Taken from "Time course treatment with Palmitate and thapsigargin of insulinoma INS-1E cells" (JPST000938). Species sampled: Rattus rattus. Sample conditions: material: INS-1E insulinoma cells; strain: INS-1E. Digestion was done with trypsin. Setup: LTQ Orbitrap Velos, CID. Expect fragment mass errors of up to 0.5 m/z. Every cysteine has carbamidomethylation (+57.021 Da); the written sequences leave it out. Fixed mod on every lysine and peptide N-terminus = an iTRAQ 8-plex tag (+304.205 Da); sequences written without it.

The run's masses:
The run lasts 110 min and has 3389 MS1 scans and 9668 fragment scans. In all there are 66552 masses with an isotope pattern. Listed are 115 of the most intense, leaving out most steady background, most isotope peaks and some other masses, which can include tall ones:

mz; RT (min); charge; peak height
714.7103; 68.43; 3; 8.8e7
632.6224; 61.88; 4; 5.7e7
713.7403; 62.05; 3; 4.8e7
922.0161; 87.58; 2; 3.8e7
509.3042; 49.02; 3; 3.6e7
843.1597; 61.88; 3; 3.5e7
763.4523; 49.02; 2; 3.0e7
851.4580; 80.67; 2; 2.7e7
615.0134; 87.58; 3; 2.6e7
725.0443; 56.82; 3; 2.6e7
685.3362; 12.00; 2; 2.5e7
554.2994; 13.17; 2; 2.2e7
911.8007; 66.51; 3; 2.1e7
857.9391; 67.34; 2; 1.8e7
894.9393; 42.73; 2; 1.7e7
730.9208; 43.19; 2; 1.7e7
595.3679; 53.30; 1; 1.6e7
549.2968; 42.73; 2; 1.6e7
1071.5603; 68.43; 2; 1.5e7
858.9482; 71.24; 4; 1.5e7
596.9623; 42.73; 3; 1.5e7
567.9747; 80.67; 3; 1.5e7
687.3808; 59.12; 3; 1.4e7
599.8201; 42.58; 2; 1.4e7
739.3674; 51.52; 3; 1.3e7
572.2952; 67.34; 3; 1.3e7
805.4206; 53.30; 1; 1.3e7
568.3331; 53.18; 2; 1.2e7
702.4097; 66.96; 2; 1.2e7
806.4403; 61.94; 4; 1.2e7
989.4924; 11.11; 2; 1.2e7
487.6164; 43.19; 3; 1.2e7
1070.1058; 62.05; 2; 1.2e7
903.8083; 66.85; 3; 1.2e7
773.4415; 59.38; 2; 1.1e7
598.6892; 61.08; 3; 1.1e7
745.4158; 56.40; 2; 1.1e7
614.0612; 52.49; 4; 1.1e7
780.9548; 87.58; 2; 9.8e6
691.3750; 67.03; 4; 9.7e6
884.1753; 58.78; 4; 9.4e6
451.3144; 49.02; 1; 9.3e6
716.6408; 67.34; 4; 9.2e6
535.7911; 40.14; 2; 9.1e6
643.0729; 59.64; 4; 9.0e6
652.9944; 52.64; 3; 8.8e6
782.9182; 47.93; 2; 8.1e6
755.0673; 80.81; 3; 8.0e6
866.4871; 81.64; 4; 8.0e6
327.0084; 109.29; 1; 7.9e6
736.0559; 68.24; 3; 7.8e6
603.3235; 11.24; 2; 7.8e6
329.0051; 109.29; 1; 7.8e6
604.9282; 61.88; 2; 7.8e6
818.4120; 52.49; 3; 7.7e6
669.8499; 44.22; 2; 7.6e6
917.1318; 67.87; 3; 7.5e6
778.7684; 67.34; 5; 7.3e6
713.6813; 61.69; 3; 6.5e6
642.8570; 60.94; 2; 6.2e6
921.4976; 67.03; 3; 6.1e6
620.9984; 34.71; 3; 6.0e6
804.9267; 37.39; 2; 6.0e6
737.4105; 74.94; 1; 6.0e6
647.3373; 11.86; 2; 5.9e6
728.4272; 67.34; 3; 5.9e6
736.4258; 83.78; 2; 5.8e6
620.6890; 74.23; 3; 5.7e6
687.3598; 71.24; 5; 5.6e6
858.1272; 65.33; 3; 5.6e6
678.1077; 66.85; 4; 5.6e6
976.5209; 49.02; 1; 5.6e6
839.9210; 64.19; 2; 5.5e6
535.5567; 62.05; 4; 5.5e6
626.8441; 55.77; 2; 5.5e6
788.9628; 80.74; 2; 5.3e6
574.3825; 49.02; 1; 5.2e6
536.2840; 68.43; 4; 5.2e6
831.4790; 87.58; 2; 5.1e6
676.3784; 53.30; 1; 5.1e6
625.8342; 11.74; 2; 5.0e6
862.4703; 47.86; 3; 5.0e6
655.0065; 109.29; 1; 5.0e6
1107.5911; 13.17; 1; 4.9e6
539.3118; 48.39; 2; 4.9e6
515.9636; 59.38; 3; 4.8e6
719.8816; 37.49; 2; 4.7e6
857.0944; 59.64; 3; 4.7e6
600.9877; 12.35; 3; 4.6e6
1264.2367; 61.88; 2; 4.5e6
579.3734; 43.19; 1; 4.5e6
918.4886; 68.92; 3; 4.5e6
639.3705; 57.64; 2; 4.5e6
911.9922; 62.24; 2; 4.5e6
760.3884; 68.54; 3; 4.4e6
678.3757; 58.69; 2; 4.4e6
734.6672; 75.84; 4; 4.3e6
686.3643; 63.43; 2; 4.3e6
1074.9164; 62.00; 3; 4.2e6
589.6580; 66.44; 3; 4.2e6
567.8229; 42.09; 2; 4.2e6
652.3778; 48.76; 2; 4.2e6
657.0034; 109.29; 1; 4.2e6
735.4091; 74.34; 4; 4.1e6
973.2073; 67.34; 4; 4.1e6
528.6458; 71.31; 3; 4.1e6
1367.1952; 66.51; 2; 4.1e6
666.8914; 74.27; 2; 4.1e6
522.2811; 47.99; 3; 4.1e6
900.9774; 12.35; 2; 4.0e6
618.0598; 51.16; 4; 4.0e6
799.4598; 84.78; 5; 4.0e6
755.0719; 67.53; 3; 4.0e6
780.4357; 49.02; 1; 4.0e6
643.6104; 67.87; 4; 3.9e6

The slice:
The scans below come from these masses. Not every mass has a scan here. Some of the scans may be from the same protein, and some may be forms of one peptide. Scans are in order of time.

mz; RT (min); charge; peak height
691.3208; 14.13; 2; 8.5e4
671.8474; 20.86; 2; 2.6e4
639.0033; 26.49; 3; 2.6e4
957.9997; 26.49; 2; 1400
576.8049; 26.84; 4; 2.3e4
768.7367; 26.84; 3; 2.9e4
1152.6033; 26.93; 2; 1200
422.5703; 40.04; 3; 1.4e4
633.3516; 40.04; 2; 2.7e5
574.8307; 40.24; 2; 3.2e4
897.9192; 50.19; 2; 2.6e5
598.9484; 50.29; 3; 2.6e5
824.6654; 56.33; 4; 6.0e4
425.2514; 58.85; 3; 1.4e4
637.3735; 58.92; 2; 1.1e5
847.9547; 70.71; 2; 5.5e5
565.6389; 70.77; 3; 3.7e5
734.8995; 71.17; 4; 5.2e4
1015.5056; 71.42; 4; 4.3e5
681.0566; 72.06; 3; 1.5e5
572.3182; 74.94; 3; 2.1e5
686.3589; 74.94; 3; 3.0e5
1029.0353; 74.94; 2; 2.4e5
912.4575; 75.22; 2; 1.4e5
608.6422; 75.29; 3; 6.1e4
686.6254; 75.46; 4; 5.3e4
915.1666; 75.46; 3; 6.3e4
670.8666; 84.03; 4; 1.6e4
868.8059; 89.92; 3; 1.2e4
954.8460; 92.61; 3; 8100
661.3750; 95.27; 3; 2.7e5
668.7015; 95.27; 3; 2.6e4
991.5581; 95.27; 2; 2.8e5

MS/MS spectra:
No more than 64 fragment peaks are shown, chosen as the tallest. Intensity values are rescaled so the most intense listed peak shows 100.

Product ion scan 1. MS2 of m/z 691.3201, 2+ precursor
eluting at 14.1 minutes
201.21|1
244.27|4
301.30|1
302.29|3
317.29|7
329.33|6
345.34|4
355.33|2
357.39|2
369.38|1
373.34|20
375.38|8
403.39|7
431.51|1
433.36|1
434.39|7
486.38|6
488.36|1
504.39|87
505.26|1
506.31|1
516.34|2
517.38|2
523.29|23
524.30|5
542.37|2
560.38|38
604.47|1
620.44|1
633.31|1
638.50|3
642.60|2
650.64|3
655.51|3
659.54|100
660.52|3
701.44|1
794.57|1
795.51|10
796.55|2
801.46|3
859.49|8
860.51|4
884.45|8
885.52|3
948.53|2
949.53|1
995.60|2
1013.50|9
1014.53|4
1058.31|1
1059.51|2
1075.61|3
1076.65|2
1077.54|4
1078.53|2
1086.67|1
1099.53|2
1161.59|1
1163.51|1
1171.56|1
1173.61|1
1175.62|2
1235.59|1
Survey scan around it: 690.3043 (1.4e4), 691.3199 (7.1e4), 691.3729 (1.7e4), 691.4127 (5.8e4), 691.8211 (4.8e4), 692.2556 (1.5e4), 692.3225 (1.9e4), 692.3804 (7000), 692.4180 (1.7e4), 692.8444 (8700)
Likeliest peptide: EM[Oxidation]YDYQGR (0.90)
From: Pre-mRNA-processing factor 17 (Cdc40, B2RYC1, Rattus norvegicus)
What each peak is:
523.29	y4
859.49	b4
434.39	b1
524.30	y4 isotope
860.51	b4 isotope
638.50	y5
801.46	y6
948.53	y7
949.53	y7 isotope

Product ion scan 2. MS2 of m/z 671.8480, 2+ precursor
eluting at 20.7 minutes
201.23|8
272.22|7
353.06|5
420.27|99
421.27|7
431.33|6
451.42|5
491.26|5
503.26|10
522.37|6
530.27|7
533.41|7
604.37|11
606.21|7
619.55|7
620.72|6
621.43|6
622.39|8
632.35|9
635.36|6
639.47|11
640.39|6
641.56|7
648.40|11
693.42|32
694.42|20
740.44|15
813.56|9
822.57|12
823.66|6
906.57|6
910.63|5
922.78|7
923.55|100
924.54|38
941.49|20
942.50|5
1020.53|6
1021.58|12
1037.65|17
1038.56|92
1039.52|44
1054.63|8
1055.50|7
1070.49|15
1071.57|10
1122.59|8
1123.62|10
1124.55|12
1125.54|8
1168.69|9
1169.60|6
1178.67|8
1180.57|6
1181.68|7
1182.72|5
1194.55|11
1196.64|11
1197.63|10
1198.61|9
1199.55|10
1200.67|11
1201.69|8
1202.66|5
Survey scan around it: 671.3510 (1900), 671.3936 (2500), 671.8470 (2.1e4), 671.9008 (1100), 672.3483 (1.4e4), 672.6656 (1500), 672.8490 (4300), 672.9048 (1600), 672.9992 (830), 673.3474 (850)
Likeliest peptide: DTEYQLNR (0.99)
From: TBC1 domain containing kinase (Tbck, A0ABK0M685, Rattus norvegicus)
What each peak is:
923.55	y7
420.27	b1
924.54	y7 isotope
693.42	y5
941.49	b5
1037.65	b6-NH3
822.57	y6
503.26	b2-H2O
813.56	b4
1168.69	b7
632.35	b3-H2O
622.39	a3
1054.63	b6
421.27	b1 isotope
530.27	y4
272.22	y2-NH3
1055.50	b6 isotope
823.66	y6 isotope
1169.60	b7 isotope
942.50	b5 isotope

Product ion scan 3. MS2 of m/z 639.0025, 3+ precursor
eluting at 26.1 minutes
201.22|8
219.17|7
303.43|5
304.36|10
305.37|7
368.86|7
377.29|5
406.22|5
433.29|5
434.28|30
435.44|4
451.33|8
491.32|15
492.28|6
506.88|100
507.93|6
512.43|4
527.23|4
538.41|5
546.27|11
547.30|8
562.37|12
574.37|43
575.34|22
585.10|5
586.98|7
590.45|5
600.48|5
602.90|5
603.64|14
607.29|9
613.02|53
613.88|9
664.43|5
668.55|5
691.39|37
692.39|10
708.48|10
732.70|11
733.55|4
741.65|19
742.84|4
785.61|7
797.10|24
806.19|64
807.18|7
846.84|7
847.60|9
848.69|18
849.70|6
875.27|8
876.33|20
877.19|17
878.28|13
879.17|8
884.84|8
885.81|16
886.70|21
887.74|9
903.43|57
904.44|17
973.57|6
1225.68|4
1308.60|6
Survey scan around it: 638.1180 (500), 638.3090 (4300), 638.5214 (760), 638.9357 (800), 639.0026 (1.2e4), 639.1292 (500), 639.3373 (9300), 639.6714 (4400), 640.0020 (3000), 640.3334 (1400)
Likeliest peptide: EQEPDFEEKR (0.99)
From: Zinc finger CCCH domain-containing protein 18 (Zc3h18, Q6TQE1, Rattus norvegicus)
What each peak is:
506.88	y5 2+
903.43	b5
613.02	y7 2+
691.39	b3
434.28	b1
741.65	y9 2+
904.44	b5 isotope
562.37	b2
304.36	y2 2+
692.39	b3 isotope
607.29	y2
847.60	y4-H2O
368.86	y3 2+
1308.60	b8
406.22	a1
433.29	y4 2+
668.55	y8-H2O 2+
435.44	b1 isotope

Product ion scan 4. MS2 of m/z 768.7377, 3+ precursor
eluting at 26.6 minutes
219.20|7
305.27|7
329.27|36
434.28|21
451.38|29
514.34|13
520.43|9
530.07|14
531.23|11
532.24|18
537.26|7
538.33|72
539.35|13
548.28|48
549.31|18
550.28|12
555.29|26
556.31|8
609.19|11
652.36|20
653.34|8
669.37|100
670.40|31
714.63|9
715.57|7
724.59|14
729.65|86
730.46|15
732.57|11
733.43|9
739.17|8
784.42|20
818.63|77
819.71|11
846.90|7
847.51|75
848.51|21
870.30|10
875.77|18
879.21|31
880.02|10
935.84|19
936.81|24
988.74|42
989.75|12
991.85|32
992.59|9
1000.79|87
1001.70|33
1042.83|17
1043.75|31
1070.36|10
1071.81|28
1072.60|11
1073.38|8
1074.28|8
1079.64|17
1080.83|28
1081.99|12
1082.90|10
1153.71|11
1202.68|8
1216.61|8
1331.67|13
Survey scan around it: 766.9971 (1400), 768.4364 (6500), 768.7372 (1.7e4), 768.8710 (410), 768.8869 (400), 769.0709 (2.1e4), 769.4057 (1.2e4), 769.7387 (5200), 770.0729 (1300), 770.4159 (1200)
Likeliest peptide: ENPSDLQKDNPEGPR (0.99)
From: MIA SH3 domain ER export factor 3 (Mia3, A0ABK0LMS4, Rattus norvegicus)
What each peak is:
669.37	y6
729.65	y10 2+
818.63	b9 2+
847.51	b5
538.33	y5-NH3
548.28	b2
988.74	b12 2+
329.27	y3
670.40	y6 isotope
879.21	y13 2+
555.29	y5
848.51	b5 isotope
434.28	b1
652.36	y6-NH3
784.42	y7
549.31	b2 isotope
875.77	b10 2+
539.35	y5-NH3 isotope
609.19	y8 2+
520.43	a2
556.31	y5 isotope
653.34	y6-NH3 isotope
1216.61	y8
537.26	y5-H2O

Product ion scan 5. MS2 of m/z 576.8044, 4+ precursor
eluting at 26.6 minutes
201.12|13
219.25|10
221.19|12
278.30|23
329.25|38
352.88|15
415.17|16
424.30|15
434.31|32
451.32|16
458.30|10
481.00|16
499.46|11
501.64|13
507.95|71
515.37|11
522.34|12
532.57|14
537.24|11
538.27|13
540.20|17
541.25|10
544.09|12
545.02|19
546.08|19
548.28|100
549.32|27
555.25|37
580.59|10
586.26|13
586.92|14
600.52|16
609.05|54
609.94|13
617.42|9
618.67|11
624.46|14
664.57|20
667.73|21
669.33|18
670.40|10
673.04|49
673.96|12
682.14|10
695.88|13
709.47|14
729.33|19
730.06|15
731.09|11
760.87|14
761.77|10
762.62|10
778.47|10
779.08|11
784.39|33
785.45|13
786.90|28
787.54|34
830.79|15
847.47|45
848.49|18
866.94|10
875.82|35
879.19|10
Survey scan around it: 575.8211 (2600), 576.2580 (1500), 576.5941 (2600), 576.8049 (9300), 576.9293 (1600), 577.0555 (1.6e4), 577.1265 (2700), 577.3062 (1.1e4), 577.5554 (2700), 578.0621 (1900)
The same neutral mass as scan 4, at another charge and at about the same time. Shared peaks include that scan's b5, b10 2+, y3, y5, y6, y7, y8 2+ and y13 2+.
Likeliest peptide: ENPSDLQKDNPEGPR (0.99)
From: MIA SH3 domain ER export factor 3 (Mia3, A0ABK0LMS4, Rattus norvegicus)
What each peak is:
548.28	b2
609.05	y8 2+
673.04	y9 2+
847.47	b5
329.25	y3
555.25	y5
875.82	b10 2+
784.39	y7
434.31	b1
786.90	y11 2+
549.32	b2 isotope
278.30	y5 2+
545.02	b7 2+
848.49	b5 isotope
669.33	y6
760.87	b8 2+
785.45	y7 isotope
538.27	y5-NH3
670.40	y6 isotope
879.19	y13 2+
458.30	y4
617.42	a3

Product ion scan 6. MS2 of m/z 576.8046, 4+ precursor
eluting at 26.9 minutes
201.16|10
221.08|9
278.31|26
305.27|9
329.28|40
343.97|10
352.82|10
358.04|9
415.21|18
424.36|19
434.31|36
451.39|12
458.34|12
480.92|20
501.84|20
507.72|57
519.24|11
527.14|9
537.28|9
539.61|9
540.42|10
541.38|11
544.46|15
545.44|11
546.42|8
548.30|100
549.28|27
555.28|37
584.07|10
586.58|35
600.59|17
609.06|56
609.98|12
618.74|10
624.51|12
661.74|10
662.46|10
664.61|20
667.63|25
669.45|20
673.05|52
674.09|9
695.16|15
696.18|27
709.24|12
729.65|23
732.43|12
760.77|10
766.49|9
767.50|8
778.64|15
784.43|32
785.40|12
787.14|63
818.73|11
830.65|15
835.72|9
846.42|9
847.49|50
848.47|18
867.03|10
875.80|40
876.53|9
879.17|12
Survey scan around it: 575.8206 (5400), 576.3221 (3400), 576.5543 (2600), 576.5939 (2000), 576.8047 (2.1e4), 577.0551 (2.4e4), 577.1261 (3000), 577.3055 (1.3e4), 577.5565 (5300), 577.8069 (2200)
Same precursor as scan 5 and at about the same time. Recurring here: that scan's y4, y5, y6, y7, y8 2+, y9 2+, y11 2+ and y13 2+.
Likeliest peptide: ENPSDLQKDNPEGPR (0.99)
From: MIA SH3 domain ER export factor 3 (Mia3, A0ABK0LMS4, Rattus norvegicus)
What each peak is:
548.30	b2
787.14	y11 2+
609.06	y8 2+
673.05	y9 2+
847.49	b5
875.80	b10 2+
329.28	y3
555.28	y5
434.31	b1
586.58	y13 3+
784.43	y7
549.28	b2 isotope
729.65	y10 2+
669.45	y6
848.47	b5 isotope
830.65	y12 2+
732.43	b4
879.17	y13 2+
785.40	y7 isotope
458.34	y4
818.73	b9 2+

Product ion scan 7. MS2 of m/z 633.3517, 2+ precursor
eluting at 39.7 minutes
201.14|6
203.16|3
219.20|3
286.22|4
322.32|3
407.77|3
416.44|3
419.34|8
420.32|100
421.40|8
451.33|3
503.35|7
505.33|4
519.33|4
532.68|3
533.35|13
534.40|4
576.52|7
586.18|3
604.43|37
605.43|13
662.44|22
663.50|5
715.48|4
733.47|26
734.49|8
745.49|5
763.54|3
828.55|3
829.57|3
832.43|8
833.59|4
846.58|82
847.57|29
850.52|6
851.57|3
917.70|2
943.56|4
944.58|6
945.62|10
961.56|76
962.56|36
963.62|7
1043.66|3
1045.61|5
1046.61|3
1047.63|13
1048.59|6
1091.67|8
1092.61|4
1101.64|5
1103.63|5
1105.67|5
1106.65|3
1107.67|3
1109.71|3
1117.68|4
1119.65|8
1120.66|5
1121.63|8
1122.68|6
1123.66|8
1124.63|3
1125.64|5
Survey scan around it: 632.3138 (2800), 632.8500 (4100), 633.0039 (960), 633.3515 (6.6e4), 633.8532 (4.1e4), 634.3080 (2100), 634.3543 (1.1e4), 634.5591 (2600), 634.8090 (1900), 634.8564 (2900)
Likeliest peptide: DIETSLQR (0.99)
From: Utrophin (Utrn, G3V7L1, Rattus norvegicus)
What each peak is:
420.32	b1
846.58	y7
604.43	y5
847.57	y7 isotope
733.47	y6
662.44	b3
533.35	b2
605.43	y5 isotope
945.62	b6-H2O
421.40	b1 isotope
734.49	y6 isotope
832.43	b5-H2O
1091.67	b7
503.35	y4
963.62	b6
850.52	b5
745.49	b4-H2O
663.50	b3 isotope
286.22	y2-NH3
505.33	a2
715.48	y6-H2O
534.40	b2 isotope
1092.61	b7 isotope
833.59	b5-H2O isotope
828.55	y7-H2O
763.54	b4
851.57	b5 isotope
416.44	y3

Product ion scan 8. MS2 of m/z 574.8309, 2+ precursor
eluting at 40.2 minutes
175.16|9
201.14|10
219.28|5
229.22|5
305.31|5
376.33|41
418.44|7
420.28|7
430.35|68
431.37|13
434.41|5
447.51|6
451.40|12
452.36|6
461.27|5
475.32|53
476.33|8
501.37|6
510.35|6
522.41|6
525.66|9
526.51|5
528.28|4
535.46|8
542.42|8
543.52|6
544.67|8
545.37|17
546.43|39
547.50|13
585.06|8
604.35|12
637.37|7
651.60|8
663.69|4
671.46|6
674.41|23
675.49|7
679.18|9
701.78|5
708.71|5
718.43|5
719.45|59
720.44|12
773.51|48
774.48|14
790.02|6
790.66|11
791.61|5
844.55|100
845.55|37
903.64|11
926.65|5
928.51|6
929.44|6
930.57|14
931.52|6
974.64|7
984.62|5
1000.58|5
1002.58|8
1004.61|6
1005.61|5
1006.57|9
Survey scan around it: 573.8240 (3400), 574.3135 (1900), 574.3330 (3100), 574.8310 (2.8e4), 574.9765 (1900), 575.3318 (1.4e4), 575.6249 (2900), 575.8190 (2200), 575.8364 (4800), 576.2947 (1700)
Likeliest peptide: AVEDAIAR (0.99)
From: Zinc finger CCCH domain-containing protein 18 (Zc3h18, Q6TQE1, Rattus norvegicus)
What each peak is:
430.35	y4
719.45	b4
475.32	b2
773.51	y7
376.33	b1
674.41	y6
545.37	y5
774.48	y7 isotope
431.37	y4 isotope
604.35	b3
720.44	b4 isotope
903.64	b6
175.16	y1
476.33	b2 isotope
974.64	b7
675.49	y6 isotope
447.51	a2
229.22	y2-NH3
528.28	y5-NH3

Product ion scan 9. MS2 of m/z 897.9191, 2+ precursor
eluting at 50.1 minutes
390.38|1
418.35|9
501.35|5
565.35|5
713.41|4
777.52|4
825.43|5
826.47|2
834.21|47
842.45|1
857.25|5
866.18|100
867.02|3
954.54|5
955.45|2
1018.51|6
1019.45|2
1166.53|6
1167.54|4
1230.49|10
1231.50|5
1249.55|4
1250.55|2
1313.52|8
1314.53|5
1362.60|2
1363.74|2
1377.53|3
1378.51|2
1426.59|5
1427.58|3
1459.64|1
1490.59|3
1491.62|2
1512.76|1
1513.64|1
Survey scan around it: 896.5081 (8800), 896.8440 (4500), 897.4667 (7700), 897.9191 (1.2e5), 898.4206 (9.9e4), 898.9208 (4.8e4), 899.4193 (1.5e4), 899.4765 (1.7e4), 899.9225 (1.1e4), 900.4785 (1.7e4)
Likeliest peptide: LM[Oxidation]PDEGSM[Oxidation]YYPR (0.90)
From: Ganglioside-induced differentiation-associated protein 1 (Gdap1, D4A5X7, Rattus norvegicus)
What each peak is:
1230.49	y10
418.35	b1
1018.51	y8
565.35	b2
1231.50	y10 isotope
777.52	b4
1377.53	y11
1019.45	y8 isotope
1378.51	y11 isotope
390.38	a1

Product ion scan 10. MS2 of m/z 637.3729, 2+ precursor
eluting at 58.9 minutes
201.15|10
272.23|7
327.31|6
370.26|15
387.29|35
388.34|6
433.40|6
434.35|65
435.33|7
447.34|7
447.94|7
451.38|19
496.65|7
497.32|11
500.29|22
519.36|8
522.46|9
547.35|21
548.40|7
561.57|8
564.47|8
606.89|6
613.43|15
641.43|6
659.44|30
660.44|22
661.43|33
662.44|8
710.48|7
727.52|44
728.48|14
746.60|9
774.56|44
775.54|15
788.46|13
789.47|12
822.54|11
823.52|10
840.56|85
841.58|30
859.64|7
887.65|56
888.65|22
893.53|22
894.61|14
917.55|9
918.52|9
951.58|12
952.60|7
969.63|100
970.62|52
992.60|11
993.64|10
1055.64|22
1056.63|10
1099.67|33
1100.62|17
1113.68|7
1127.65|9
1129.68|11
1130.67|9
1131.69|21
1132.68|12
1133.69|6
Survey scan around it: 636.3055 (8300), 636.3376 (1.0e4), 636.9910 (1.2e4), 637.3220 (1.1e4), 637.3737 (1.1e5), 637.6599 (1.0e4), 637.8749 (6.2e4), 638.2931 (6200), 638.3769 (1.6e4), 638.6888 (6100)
Likeliest peptide: EINLLPDR (0.95)
From: [Pyruvate dehydrogenase (acetyl-transferring)] kinase isozyme 2, mitochondrial (Pdk2, Q64536, Rattus norvegicus)
What each peak is:
840.56	y7
434.35	b1
887.65	b5
727.52	y6
774.56	b4
387.29	y3
1099.67	b7
661.43	b3
841.58	y7 isotope
500.29	y4
888.65	b5 isotope
547.35	b2
1100.62	b7 isotope
370.26	y3-NH3
775.54	b4 isotope
613.43	y5
728.48	y6 isotope
822.54	y7-H2O
662.44	b3 isotope
519.36	a2
859.64	a5
710.48	y6-NH3
435.33	b1 isotope
272.23	y2-H2O
548.40	b2 isotope
388.34	y3 isotope

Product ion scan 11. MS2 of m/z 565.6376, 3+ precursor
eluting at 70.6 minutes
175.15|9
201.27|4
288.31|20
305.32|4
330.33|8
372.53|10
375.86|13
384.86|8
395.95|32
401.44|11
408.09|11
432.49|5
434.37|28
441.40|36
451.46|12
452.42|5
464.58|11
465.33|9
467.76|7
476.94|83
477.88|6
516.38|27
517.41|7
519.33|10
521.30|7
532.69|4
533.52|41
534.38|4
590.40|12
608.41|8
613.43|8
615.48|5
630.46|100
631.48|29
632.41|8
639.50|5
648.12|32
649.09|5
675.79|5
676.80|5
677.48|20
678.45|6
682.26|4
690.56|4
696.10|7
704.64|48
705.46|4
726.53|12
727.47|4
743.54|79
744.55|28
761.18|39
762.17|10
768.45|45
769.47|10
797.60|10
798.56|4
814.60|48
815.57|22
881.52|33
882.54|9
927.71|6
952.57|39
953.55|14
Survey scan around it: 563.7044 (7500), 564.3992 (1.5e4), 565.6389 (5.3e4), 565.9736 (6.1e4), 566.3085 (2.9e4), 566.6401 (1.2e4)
Likeliest peptide: ESSCLALNDLLR (0.99)
From: Ecm29 proteasome adaptor and scaffold (Ecpas, A0A8I6A123, Rattus norvegicus)
What each peak is:
630.46	y5
476.94	b6 2+
743.54	y6
704.64	b10 2+
814.60	y7
768.45	b4
533.52	b7 2+
952.57	b6
761.18	b11 2+
881.52	b5
648.12	b9 2+
744.55	y6 isotope
434.37	b1
516.38	y4
815.57	y7 isotope
288.31	y2
953.55	b6 isotope
726.53	y6-NH3
590.40	b8 2+ or b3-H2O
408.09	y7 2+
401.44	y3
464.58	y8 2+
769.47	b4 isotope
372.53	y6 2+
175.15	y1
882.54	b5 isotope
384.86	b4 2+
613.43	y5-NH3
608.41	b3
521.30	b2
517.41	y4 isotope
927.71	y8
201.27	y3 2+
727.47	y6-NH3 isotope

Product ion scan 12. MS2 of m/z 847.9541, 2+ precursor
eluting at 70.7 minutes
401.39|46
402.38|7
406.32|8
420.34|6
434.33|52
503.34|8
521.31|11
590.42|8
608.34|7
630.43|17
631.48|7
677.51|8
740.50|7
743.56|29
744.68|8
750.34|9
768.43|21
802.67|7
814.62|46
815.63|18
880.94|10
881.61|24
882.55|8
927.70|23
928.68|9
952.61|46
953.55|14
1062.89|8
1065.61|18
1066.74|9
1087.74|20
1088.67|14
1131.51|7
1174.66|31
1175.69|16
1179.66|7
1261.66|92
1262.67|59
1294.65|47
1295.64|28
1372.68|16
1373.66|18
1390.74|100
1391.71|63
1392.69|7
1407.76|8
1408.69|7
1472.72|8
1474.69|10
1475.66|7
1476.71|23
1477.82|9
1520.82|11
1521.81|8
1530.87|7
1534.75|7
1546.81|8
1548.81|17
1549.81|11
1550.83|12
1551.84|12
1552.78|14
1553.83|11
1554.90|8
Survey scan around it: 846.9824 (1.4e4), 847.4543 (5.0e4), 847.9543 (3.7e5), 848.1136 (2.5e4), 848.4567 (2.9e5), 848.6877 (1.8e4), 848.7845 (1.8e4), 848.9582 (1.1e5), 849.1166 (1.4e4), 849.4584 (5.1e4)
The same neutral mass as scan 11, in a different charge state and at about the same time. The peaks in common include scan 11's b4, b5, b6, y3, y5, y6, y7 and y8.
Likeliest peptide: ESSCLALNDLLR (0.99)
From: Ecm29 proteasome adaptor and scaffold (Ecpas, A0A8I6A123, Rattus norvegicus)
What each peak is:
1390.74	b10-NH3
1261.66	y11
1391.71	b10-NH3 isotope
1262.67	y11 isotope
434.33	b1
1294.65	b9
952.61	b6
401.39	y3
814.62	y7
1174.66	y10
743.56	y6
1295.64	b9 isotope
881.61	b5
927.70	y8
768.43	b4
1087.74	y9
815.63	y7 isotope
1065.61	b7
630.43	y5
1175.69	y10 isotope
1088.67	y9 isotope
953.55	b6 isotope
521.31	b2
1520.82	b11
1066.74	b7 isotope
928.68	y8 isotope
750.34	b4-H2O
744.68	y6 isotope
503.34	b2-H2O
882.55	b5 isotope
406.32	a1
1407.76	b10
590.42	b3-H2O
1521.81	b11 isotope
402.38	y3 isotope
1179.66	b8
740.50	a4
1408.69	b10 isotope
608.34	b3

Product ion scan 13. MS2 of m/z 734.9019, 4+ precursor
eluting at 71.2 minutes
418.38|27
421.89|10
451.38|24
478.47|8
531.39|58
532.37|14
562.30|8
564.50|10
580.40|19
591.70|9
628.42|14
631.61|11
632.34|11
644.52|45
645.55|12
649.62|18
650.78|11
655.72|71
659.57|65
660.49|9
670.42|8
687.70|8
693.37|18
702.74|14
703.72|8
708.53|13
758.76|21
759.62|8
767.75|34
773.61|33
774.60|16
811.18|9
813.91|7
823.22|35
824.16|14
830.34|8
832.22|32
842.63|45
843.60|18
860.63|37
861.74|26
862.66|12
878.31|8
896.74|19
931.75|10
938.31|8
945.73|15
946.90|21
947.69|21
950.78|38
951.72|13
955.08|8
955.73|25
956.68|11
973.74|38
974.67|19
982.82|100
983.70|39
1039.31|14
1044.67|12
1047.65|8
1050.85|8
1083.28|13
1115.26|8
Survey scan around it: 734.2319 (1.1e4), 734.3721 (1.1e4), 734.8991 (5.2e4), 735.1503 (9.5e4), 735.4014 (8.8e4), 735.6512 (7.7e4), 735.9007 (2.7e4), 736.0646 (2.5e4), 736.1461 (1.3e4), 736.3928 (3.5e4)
Likeliest peptide: no reliable match

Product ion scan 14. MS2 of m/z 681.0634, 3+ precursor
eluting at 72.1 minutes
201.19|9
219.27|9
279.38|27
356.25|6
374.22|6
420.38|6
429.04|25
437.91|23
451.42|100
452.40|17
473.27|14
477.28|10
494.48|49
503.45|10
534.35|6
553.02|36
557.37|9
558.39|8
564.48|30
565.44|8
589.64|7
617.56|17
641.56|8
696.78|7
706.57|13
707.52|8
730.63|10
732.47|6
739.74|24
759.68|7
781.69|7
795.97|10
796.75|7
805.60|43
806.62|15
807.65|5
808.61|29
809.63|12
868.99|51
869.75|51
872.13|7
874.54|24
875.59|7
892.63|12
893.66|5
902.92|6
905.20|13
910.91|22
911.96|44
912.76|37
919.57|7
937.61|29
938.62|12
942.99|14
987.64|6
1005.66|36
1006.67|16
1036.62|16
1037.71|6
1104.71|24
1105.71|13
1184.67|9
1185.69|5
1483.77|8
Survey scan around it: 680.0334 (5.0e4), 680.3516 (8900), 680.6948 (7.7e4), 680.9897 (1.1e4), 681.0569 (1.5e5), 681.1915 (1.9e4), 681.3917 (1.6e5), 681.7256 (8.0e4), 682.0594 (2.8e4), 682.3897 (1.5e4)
Likeliest peptide: TQTAVSIVEEDLK (0.90)
From: MIA SH3 domain ER export factor 3 (Mia3, A0ABK0LMS4, Rattus norvegicus)
What each peak is:
451.42	y1
494.48	b7-H2O 2+
805.60	b5
1005.66	b7
553.02	b8 2+
564.48	y2
937.61	y5
808.61	y4
1104.71	b8
874.54	b6-H2O
739.74	b11 2+
437.91	b6-H2O 2+
452.40	y1 isotope
617.56	b9 2+
1006.67	b7 isotope
1036.62	y6
806.62	b5 isotope
1105.71	b8 isotope
706.57	b4
938.62	y5 isotope
809.63	y4 isotope
892.63	b6
730.63	b11-H2O 2+
795.97	b12 2+
503.45	b7 2+
565.44	y2 isotope
707.52	b4 isotope
919.57	y5-H2O
987.64	b7-H2O
1037.71	y6 isotope
534.35	b2
893.66	b6 isotope

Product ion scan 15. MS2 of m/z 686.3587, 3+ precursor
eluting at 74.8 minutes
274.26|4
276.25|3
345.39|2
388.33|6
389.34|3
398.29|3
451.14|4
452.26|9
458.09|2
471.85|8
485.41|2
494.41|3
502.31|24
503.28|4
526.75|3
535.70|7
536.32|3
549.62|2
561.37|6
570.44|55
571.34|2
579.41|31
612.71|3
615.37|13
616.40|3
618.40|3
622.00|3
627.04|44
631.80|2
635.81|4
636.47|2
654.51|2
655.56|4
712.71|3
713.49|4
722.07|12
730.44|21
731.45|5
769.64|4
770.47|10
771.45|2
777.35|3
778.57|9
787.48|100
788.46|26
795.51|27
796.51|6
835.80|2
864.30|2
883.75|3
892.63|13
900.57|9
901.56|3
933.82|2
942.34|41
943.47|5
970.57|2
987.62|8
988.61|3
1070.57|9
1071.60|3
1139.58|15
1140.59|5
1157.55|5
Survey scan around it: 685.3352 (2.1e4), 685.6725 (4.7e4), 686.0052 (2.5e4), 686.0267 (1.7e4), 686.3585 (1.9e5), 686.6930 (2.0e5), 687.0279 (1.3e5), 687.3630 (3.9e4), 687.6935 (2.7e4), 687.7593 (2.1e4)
Likeliest peptide: M[Oxidation]TELFQSLGDLNNVR (0.99)
From: Utrophin (Utrn, G3V7L1, Rattus norvegicus)
What each peak is:
787.48	y7
570.44	b7-H2O 2+
627.04	b8-H2O 2+
942.34	b14 2+
579.41	b7 2+
795.51	b4
788.46	y7 isotope
502.31	y4
730.44	y6
1139.58	b7-H2O
892.63	b13 2+
615.37	y5
722.07	b10 2+
770.47	y7-NH3
452.26	b1
1070.57	b6
778.57	b11 2+
900.57	y8
471.85	b5 2+
987.62	y9
388.33	y3
796.51	b4 isotope
1157.55	b7
731.45	y6 isotope
503.28	y4 isotope
274.26	y2
1071.60	b6 isotope
494.41	y9 2+
988.61	y9 isotope
901.56	y8 isotope
616.40	y5 isotope
771.45	y7-NH3 isotope
631.80	y11 2+
970.57	y9-NH3

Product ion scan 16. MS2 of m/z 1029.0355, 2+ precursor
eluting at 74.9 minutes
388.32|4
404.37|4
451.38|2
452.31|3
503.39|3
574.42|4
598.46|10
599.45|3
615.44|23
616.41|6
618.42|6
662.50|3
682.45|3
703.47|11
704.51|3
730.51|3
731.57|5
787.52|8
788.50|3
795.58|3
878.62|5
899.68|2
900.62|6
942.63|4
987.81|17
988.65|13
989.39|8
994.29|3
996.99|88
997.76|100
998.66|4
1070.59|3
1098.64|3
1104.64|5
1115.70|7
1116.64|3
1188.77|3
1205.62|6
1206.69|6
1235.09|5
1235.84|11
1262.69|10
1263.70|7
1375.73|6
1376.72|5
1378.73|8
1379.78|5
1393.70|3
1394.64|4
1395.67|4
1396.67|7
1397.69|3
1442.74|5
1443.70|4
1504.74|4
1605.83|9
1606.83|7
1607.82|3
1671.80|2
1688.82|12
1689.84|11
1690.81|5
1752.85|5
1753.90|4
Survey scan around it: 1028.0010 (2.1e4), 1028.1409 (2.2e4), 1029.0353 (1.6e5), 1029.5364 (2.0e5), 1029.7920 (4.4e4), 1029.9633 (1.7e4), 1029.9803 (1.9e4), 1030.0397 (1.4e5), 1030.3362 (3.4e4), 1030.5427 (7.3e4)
Same neutral mass as scan 15, in a different charge state and at about the same time. The peaks in common include scan 15's b1, b4, b6, y3, y5, y6, y7 and y8.
Likeliest peptide: M[Oxidation]TELFQSLGDLNNVR (0.99)
From: Utrophin (Utrn, G3V7L1, Rattus norvegicus)
What each peak is:
615.44	y5
1262.69	y11
598.46	y5-NH3
1605.83	y14
787.52	y7
1115.70	y10
1263.70	y11 isotope
1606.83	y14 isotope
1375.73	y12
616.41	y5 isotope
900.62	y8
1442.74	b10
1376.72	y12 isotope
388.32	y3
942.63	b5
1443.70	b10 isotope
682.45	b3
788.50	y7 isotope
795.58	b4
730.51	y6
1098.64	y10-NH3
1070.59	b6
599.45	y5-NH3 isotope
1116.64	y10 isotope
452.31	b1

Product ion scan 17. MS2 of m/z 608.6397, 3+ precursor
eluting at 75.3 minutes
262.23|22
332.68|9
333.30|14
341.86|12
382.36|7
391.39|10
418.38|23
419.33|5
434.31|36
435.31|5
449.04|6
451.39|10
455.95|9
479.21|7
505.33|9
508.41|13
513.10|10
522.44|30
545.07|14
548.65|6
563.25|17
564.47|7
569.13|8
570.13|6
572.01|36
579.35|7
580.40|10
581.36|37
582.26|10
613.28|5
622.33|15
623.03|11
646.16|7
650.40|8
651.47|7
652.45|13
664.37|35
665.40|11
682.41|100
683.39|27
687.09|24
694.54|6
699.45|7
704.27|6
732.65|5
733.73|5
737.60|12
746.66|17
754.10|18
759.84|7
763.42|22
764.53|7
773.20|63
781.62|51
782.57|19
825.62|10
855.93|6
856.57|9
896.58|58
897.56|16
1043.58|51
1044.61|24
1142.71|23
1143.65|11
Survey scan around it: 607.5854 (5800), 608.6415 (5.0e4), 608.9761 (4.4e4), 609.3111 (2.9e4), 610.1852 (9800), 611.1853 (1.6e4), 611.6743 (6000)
Likeliest peptide: LSFEDFVTM[Oxidation]TASR (0.99)
From: Peflin (Pef1, Q641Z8, Rattus norvegicus)
What each peak is:
682.41	y6
773.20	b11-H2O 2+
896.58	b5
781.62	b4 or y7
1043.58	y9 or b6
581.36	y5
572.01	b7 2+
434.31	y4
522.44	y9 2+ or b6 2+
683.39	y6 isotope
687.09	b9-H2O 2+
418.38	b1
1142.71	b7
763.42	y7-H2O or b4-H2O
262.23	y2
746.66	b10 2+
897.56	b5 isotope
622.33	b8 2+
333.30	y3
652.45	b3
737.60	b10-H2O 2+
341.86	y6 2+
1143.65	b7 isotope
582.26	y5 isotope
825.62	b12 2+
391.39	y7 2+
455.95	y8-H2O 2+
505.33	b2
419.33	b1 isotope
435.31	y4 isotope

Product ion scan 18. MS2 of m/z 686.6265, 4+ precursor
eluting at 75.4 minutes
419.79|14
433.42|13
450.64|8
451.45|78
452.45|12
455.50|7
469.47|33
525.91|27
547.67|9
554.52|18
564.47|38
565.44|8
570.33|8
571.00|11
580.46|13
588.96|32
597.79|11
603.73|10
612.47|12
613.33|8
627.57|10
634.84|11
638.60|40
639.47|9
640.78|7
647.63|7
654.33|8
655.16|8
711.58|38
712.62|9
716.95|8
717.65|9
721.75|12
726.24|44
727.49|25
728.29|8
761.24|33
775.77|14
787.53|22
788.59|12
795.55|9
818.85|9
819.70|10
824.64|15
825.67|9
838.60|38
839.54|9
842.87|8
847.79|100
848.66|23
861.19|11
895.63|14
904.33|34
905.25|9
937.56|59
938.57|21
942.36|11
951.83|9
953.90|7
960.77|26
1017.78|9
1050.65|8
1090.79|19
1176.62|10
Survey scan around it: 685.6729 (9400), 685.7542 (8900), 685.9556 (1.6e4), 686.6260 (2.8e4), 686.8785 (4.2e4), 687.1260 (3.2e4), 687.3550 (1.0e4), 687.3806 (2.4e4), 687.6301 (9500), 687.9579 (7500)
Likeliest peptide: QM[Oxidation]EEVLGSVQVEAQALM[Oxidation]LK (0.99)
From: Tetratricopeptide repeat protein 5 (Ttc5, Q5BK48, Rattus norvegicus)
What each peak is:
847.79	y13 2+
451.45	y1
937.56	b5
726.24	y10 2+
638.60	b9-H2O 2+
564.47	y2
838.60	b4
711.58	y3
904.33	y14 2+
761.24	b11 2+
469.47	b5 2+
960.77	b15 2+
938.57	b5 isotope
1090.79	b17 2+
824.64	y4
775.77	y11 2+
895.63	y5
433.42	b1
580.46	b2
452.45	y1 isotope
612.47	y8 2+
861.19	b13 2+
839.54	b4 isotope
712.62	y3 isotope
565.44	y2 isotope
1050.65	b6
953.90	y15 2+
647.63	b9 2+

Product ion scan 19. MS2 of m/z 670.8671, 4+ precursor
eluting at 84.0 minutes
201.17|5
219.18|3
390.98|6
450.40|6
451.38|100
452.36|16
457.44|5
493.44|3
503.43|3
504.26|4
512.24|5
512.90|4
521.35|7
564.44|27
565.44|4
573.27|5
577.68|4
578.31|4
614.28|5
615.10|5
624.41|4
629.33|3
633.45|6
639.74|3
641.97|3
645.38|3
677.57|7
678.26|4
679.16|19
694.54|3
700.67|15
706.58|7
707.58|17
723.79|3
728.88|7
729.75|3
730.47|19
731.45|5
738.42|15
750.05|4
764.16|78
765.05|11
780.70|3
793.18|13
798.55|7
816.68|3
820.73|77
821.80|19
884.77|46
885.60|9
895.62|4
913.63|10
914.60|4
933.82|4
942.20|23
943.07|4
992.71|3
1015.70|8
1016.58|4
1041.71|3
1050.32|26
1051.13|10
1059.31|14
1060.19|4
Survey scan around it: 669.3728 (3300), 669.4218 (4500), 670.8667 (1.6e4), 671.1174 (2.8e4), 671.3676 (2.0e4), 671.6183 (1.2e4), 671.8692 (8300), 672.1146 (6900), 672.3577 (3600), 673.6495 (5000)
Likeliest peptide: YFDVRELEGLLQDM[Oxidation]SIK (0.99)
From: MIA SH3 domain ER export factor 3 (Mia3, A0ABK0LMS4, Rattus norvegicus)
What each peak is:
451.38	y1
764.16	b10 2+
820.73	b11 2+
884.77	b12 2+
564.44	y2
1050.32	b15-H2O 2+
942.20	b13 2+
730.47	b3
679.16	b8 2+
707.58	b9 2+
452.36	y1 isotope
738.42	y16 3+
1059.31	b15 2+
913.63	y5
1015.70	b14 2+
798.55	y4
521.35	y6 2+
633.45	y3-H2O
731.45	b3 isotope
895.62	y5-H2O
565.44	y2 isotope
914.60	y5 isotope
1041.71	y6

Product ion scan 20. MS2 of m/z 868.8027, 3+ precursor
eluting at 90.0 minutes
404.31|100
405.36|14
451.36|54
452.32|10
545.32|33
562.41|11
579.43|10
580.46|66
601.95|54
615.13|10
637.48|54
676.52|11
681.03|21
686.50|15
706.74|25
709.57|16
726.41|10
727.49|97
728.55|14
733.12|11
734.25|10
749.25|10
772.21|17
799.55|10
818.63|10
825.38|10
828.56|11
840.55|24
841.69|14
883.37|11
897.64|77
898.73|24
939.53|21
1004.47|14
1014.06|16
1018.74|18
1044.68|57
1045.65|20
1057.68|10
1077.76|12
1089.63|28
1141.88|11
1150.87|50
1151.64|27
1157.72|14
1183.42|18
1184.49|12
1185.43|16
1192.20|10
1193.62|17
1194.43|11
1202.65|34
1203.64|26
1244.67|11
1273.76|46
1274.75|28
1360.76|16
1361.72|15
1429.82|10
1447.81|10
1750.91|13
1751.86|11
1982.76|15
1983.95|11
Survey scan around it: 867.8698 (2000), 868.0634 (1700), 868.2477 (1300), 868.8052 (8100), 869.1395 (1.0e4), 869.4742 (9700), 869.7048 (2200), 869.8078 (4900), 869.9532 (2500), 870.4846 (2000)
Likeliest peptide: VPSTEAEALASSLM[Oxidation]GLFEK (0.99)
From: Rab GDP dissociation inhibitor beta (Gdi2, P50399, Rattus norvegicus)
What each peak is:
404.31	b1
727.49	y3
897.64	y5
580.46	y2
1044.68	y6
637.48	b10 2+
451.36	y1
601.95	b9 2+
1273.76	b10
1202.65	b9
545.32	b8 2+
1089.63	b8
1274.75	b10 isotope
1203.64	b9 isotope
840.55	y4
898.73	y5 isotope
939.53	b16 2+
681.03	b11 2+
1045.65	y6 isotope
1018.74	b7
772.21	b13-H2O 2+
709.57	y3-H2O
1360.76	b11
1361.72	b11 isotope
405.36	b1 isotope
728.55	y3 isotope
1157.72	y7
841.69	y4 isotope
1077.76	b18 2+
562.41	y2-H2O
1244.67	y8
883.37	b15 2+
1447.81	b12
1429.82	b12-H2O
452.32	y1 isotope
579.43	y7 2+
818.63	b5

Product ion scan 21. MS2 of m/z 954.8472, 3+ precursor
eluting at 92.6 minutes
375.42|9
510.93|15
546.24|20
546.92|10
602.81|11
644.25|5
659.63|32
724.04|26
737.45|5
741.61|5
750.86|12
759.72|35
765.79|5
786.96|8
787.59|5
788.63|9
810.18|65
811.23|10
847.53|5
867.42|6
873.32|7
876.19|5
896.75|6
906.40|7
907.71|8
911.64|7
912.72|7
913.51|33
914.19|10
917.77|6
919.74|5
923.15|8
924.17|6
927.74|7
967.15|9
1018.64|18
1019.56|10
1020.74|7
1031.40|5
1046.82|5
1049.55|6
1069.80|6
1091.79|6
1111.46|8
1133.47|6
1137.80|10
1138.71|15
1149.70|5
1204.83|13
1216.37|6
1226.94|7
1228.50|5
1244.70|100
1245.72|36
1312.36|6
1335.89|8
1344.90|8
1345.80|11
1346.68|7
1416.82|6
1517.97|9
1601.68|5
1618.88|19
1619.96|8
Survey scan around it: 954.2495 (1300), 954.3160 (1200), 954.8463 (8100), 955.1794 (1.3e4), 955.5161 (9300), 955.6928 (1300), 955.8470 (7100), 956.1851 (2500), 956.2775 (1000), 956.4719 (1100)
Likeliest peptide: M[Oxidation]GVEAVLALLEATPETP[Oxidation]ACVVSLR (0.35)
From: ATP-dependent 6-phosphofructokinase, platelet type (Pfkp, P47860, Rattus norvegicus), if the peptide is right
What each peak is:
1244.70	y11
810.18	b13 2+
1245.72	y11 isotope
759.72	b12 2+
659.63	b10 2+
724.04	b11 2+
1618.88	b13
1018.64	y9
510.93	b7 2+
1204.83	b9
1345.80	y12
914.19	b15-H2O 2+
1019.56	y9 isotope
1517.97	b12
375.42	y3
907.71	b6
1344.90	b23 2+
923.15	b15 2+
1619.96	b13 isotope
1335.89	b23-H2O 2+
1346.68	y12 isotope
1091.79	b8
1416.82	y13
737.45	b4
787.59	y7-NH3

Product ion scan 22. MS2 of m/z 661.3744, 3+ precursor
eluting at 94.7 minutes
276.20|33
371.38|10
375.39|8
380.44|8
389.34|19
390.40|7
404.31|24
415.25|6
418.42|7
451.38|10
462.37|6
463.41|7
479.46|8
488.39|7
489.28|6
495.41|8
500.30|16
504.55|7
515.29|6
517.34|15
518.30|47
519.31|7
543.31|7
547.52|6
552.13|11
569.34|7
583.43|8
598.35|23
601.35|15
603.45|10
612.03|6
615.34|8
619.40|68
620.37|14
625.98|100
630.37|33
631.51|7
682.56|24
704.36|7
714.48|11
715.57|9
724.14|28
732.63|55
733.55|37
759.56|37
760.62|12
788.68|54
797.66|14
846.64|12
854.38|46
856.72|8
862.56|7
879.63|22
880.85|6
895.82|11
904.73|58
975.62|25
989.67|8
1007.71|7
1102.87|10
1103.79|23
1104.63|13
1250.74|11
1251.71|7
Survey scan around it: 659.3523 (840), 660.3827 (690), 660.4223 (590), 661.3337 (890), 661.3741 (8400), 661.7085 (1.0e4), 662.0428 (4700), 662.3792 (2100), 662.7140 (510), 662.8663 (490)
Likeliest peptide: VLLESEQFLTELTR (0.99)
From: Signal recognition particle 14 kDa protein (Srp14, A0A8I5Y6U5, Rattus norvegicus)
What each peak is:
625.98	b8 2+
619.40	y5
904.73	b13 2+
732.63	y6 or b10 2+
788.68	b11-H2O 2+
518.30	y4
854.38	b12 2+
759.56	b4
276.20	y2
630.37	b3
724.14	b10-H2O 2+
975.62	b6
682.56	b9 2+
404.31	b1
1103.79	b7
879.63	y7
389.34	y3
500.30	y4-H2O
517.34	b2
601.35	y5-H2O
797.66	b11 2+
620.37	y5 isotope
1104.63	b7 isotope
760.62	b4 isotope
846.64	b5
895.82	b13-H2O 2+
1250.74	b8
714.48	y6-H2O
603.45	y10-H2O 2+
495.41	y8-H2O 2+
989.67	y8-H2O
1007.71	y8
631.51	b3 isotope
519.31	y4 isotope
390.40	y3 isotope
504.55	y8 2+
543.31	b7-H2O 2+
1251.71	b8 isotope
862.56	y7-NH3

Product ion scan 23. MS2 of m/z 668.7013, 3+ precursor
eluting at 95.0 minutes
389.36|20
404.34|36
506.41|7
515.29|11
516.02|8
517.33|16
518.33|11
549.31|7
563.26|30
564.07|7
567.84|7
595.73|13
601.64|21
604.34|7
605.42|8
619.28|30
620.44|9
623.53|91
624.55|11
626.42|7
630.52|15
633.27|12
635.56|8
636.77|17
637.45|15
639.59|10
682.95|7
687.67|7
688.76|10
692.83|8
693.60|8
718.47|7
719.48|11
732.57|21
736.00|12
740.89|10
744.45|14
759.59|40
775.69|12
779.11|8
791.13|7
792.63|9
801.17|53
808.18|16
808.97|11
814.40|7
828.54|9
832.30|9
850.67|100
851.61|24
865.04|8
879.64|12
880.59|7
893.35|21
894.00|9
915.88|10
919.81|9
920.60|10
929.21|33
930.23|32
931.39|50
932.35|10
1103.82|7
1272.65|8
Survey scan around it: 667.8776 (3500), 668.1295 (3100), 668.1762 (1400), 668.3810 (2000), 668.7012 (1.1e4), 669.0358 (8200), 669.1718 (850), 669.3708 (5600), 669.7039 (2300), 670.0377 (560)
Against scan 22, this peptide measures about 21.98 Da heavier. Shared peaks include that scan's b1, b2, b3, b4, y3, y5 and y7. Moved by the same mass, divided by the ion's charge: scan 22's b8 to 1272.65, b8 2+ to 636.77, b12 2+ to 865.04, b13 2+ to 915.88.
Likeliest peptide: VLLESEQFLTELTR with a sodium ion in place of a proton (+21.982 Da); the site is not settled (0.90)
From: Signal recognition particle 14 kDa protein (Srp14, A0A8I5Y6U5, Rattus norvegicus)
What each peak is:
623.53	y10 2+
801.17	y13 2+
759.59	b4
404.34	b1
563.26	b7 2+
619.28	y5
732.57	y6
389.36	y3
636.77	b8 2+
517.33	b2
630.52	b3
879.64	y7
915.88	b13 2+
620.44	y5 isotope
828.54	b5-H2O
1272.65	b8
865.04	b12 2+
880.59	y7 isotope

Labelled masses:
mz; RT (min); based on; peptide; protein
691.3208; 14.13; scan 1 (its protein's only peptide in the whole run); EM[Oxidation]YDYQGR; Cdc40 (rests on one peptide)
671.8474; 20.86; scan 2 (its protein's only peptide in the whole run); DTEYQLNR; Tbck (rests on one peptide)
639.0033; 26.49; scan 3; EQEPDFEEKR; Zc3h18
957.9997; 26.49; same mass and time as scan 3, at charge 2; EQEPDFEEKR; Zc3h18
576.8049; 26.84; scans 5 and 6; ENPSDLQKDNPEGPR; Mia3
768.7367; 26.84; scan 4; ENPSDLQKDNPEGPR; Mia3
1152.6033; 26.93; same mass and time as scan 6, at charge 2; ENPSDLQKDNPEGPR; Mia3
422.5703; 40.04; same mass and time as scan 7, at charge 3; DIETSLQR; Utrn
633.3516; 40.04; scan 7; DIETSLQR; Utrn
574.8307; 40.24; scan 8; AVEDAIAR; Zc3h18
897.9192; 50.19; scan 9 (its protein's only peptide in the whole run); LM[Oxidation]PDEGSM[Oxidation]YYPR; Gdap1 (rests on one peptide)
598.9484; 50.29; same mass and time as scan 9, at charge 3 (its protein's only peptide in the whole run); LM[Oxidation]PDEGSM[Oxidation]YYPR; Gdap1 (rests on one peptide)
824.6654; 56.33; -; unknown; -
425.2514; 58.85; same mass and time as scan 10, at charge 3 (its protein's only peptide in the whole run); EINLLPDR; Pdk2 (rests on one peptide)
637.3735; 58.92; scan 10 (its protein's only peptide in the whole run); EINLLPDR; Pdk2 (rests on one peptide)
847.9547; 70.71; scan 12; ESSCLALNDLLR; Ecpas
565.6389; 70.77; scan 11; ESSCLALNDLLR; Ecpas
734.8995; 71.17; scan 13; unknown; -
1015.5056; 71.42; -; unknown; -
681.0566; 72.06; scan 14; TQTAVSIVEEDLK; Mia3
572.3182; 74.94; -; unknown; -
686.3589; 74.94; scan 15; M[Oxidation]TELFQSLGDLNNVR; Utrn
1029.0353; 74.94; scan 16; M[Oxidation]TELFQSLGDLNNVR; Utrn
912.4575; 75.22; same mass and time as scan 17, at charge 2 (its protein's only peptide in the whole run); LSFEDFVTM[Oxidation]TASR; Pef1 (rests on one peptide)
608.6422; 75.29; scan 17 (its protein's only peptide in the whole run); LSFEDFVTM[Oxidation]TASR; Pef1 (rests on one peptide)
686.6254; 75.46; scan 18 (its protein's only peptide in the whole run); QM[Oxidation]EEVLGSVQVEAQALM[Oxidation]LK; Ttc5 (rests on one peptide)
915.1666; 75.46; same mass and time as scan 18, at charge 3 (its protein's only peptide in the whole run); QM[Oxidation]EEVLGSVQVEAQALM[Oxidation]LK; Ttc5 (rests on one peptide)
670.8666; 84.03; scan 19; YFDVRELEGLLQDM[Oxidation]SIK; Mia3
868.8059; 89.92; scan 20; VPSTEAEALASSLM[Oxidation]GLFEK; Gdi2
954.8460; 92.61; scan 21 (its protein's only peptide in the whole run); M[Oxidation]GVEAVLALLEATPETP[Oxidation]ACVVSLR (only a guess); Pfkp, if the peptide is right (rests on one peptide)
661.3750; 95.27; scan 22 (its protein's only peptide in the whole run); VLLESEQFLTELTR; Srp14 (rests on one peptide)
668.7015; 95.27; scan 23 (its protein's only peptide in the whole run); VLLESEQFLTELTR + a sodium ion in place of a proton (+21.982 Da) (site open); Srp14 (rests on one peptide)
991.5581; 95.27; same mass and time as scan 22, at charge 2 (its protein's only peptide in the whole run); VLLESEQFLTELTR; Srp14 (rests on one peptide)

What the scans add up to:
- Scans 3 and 8: 2 peptides of Zinc finger CCCH domain-containing protein 18 (Zc3h18, Q6TQE1, Rattus norvegicus). These scans cover residues 315-324 and 931-938 of its 947 residues.
- Scans 4, 5, 6, 14 and 19: 3 peptides of MIA SH3 domain ER export factor 3 (Mia3, A0ABK0LMS4, Rattus norvegicus). These scans cover residues 835-849, 930-946 and 1526-1538 of its 1968 residues.
- Scans 7, 15 and 16: 2 peptides of Utrophin (Utrn, G3V7L1, Rattus norvegicus). These scans cover residues 1078-1085 and 2832-2846 of its 3419 residues.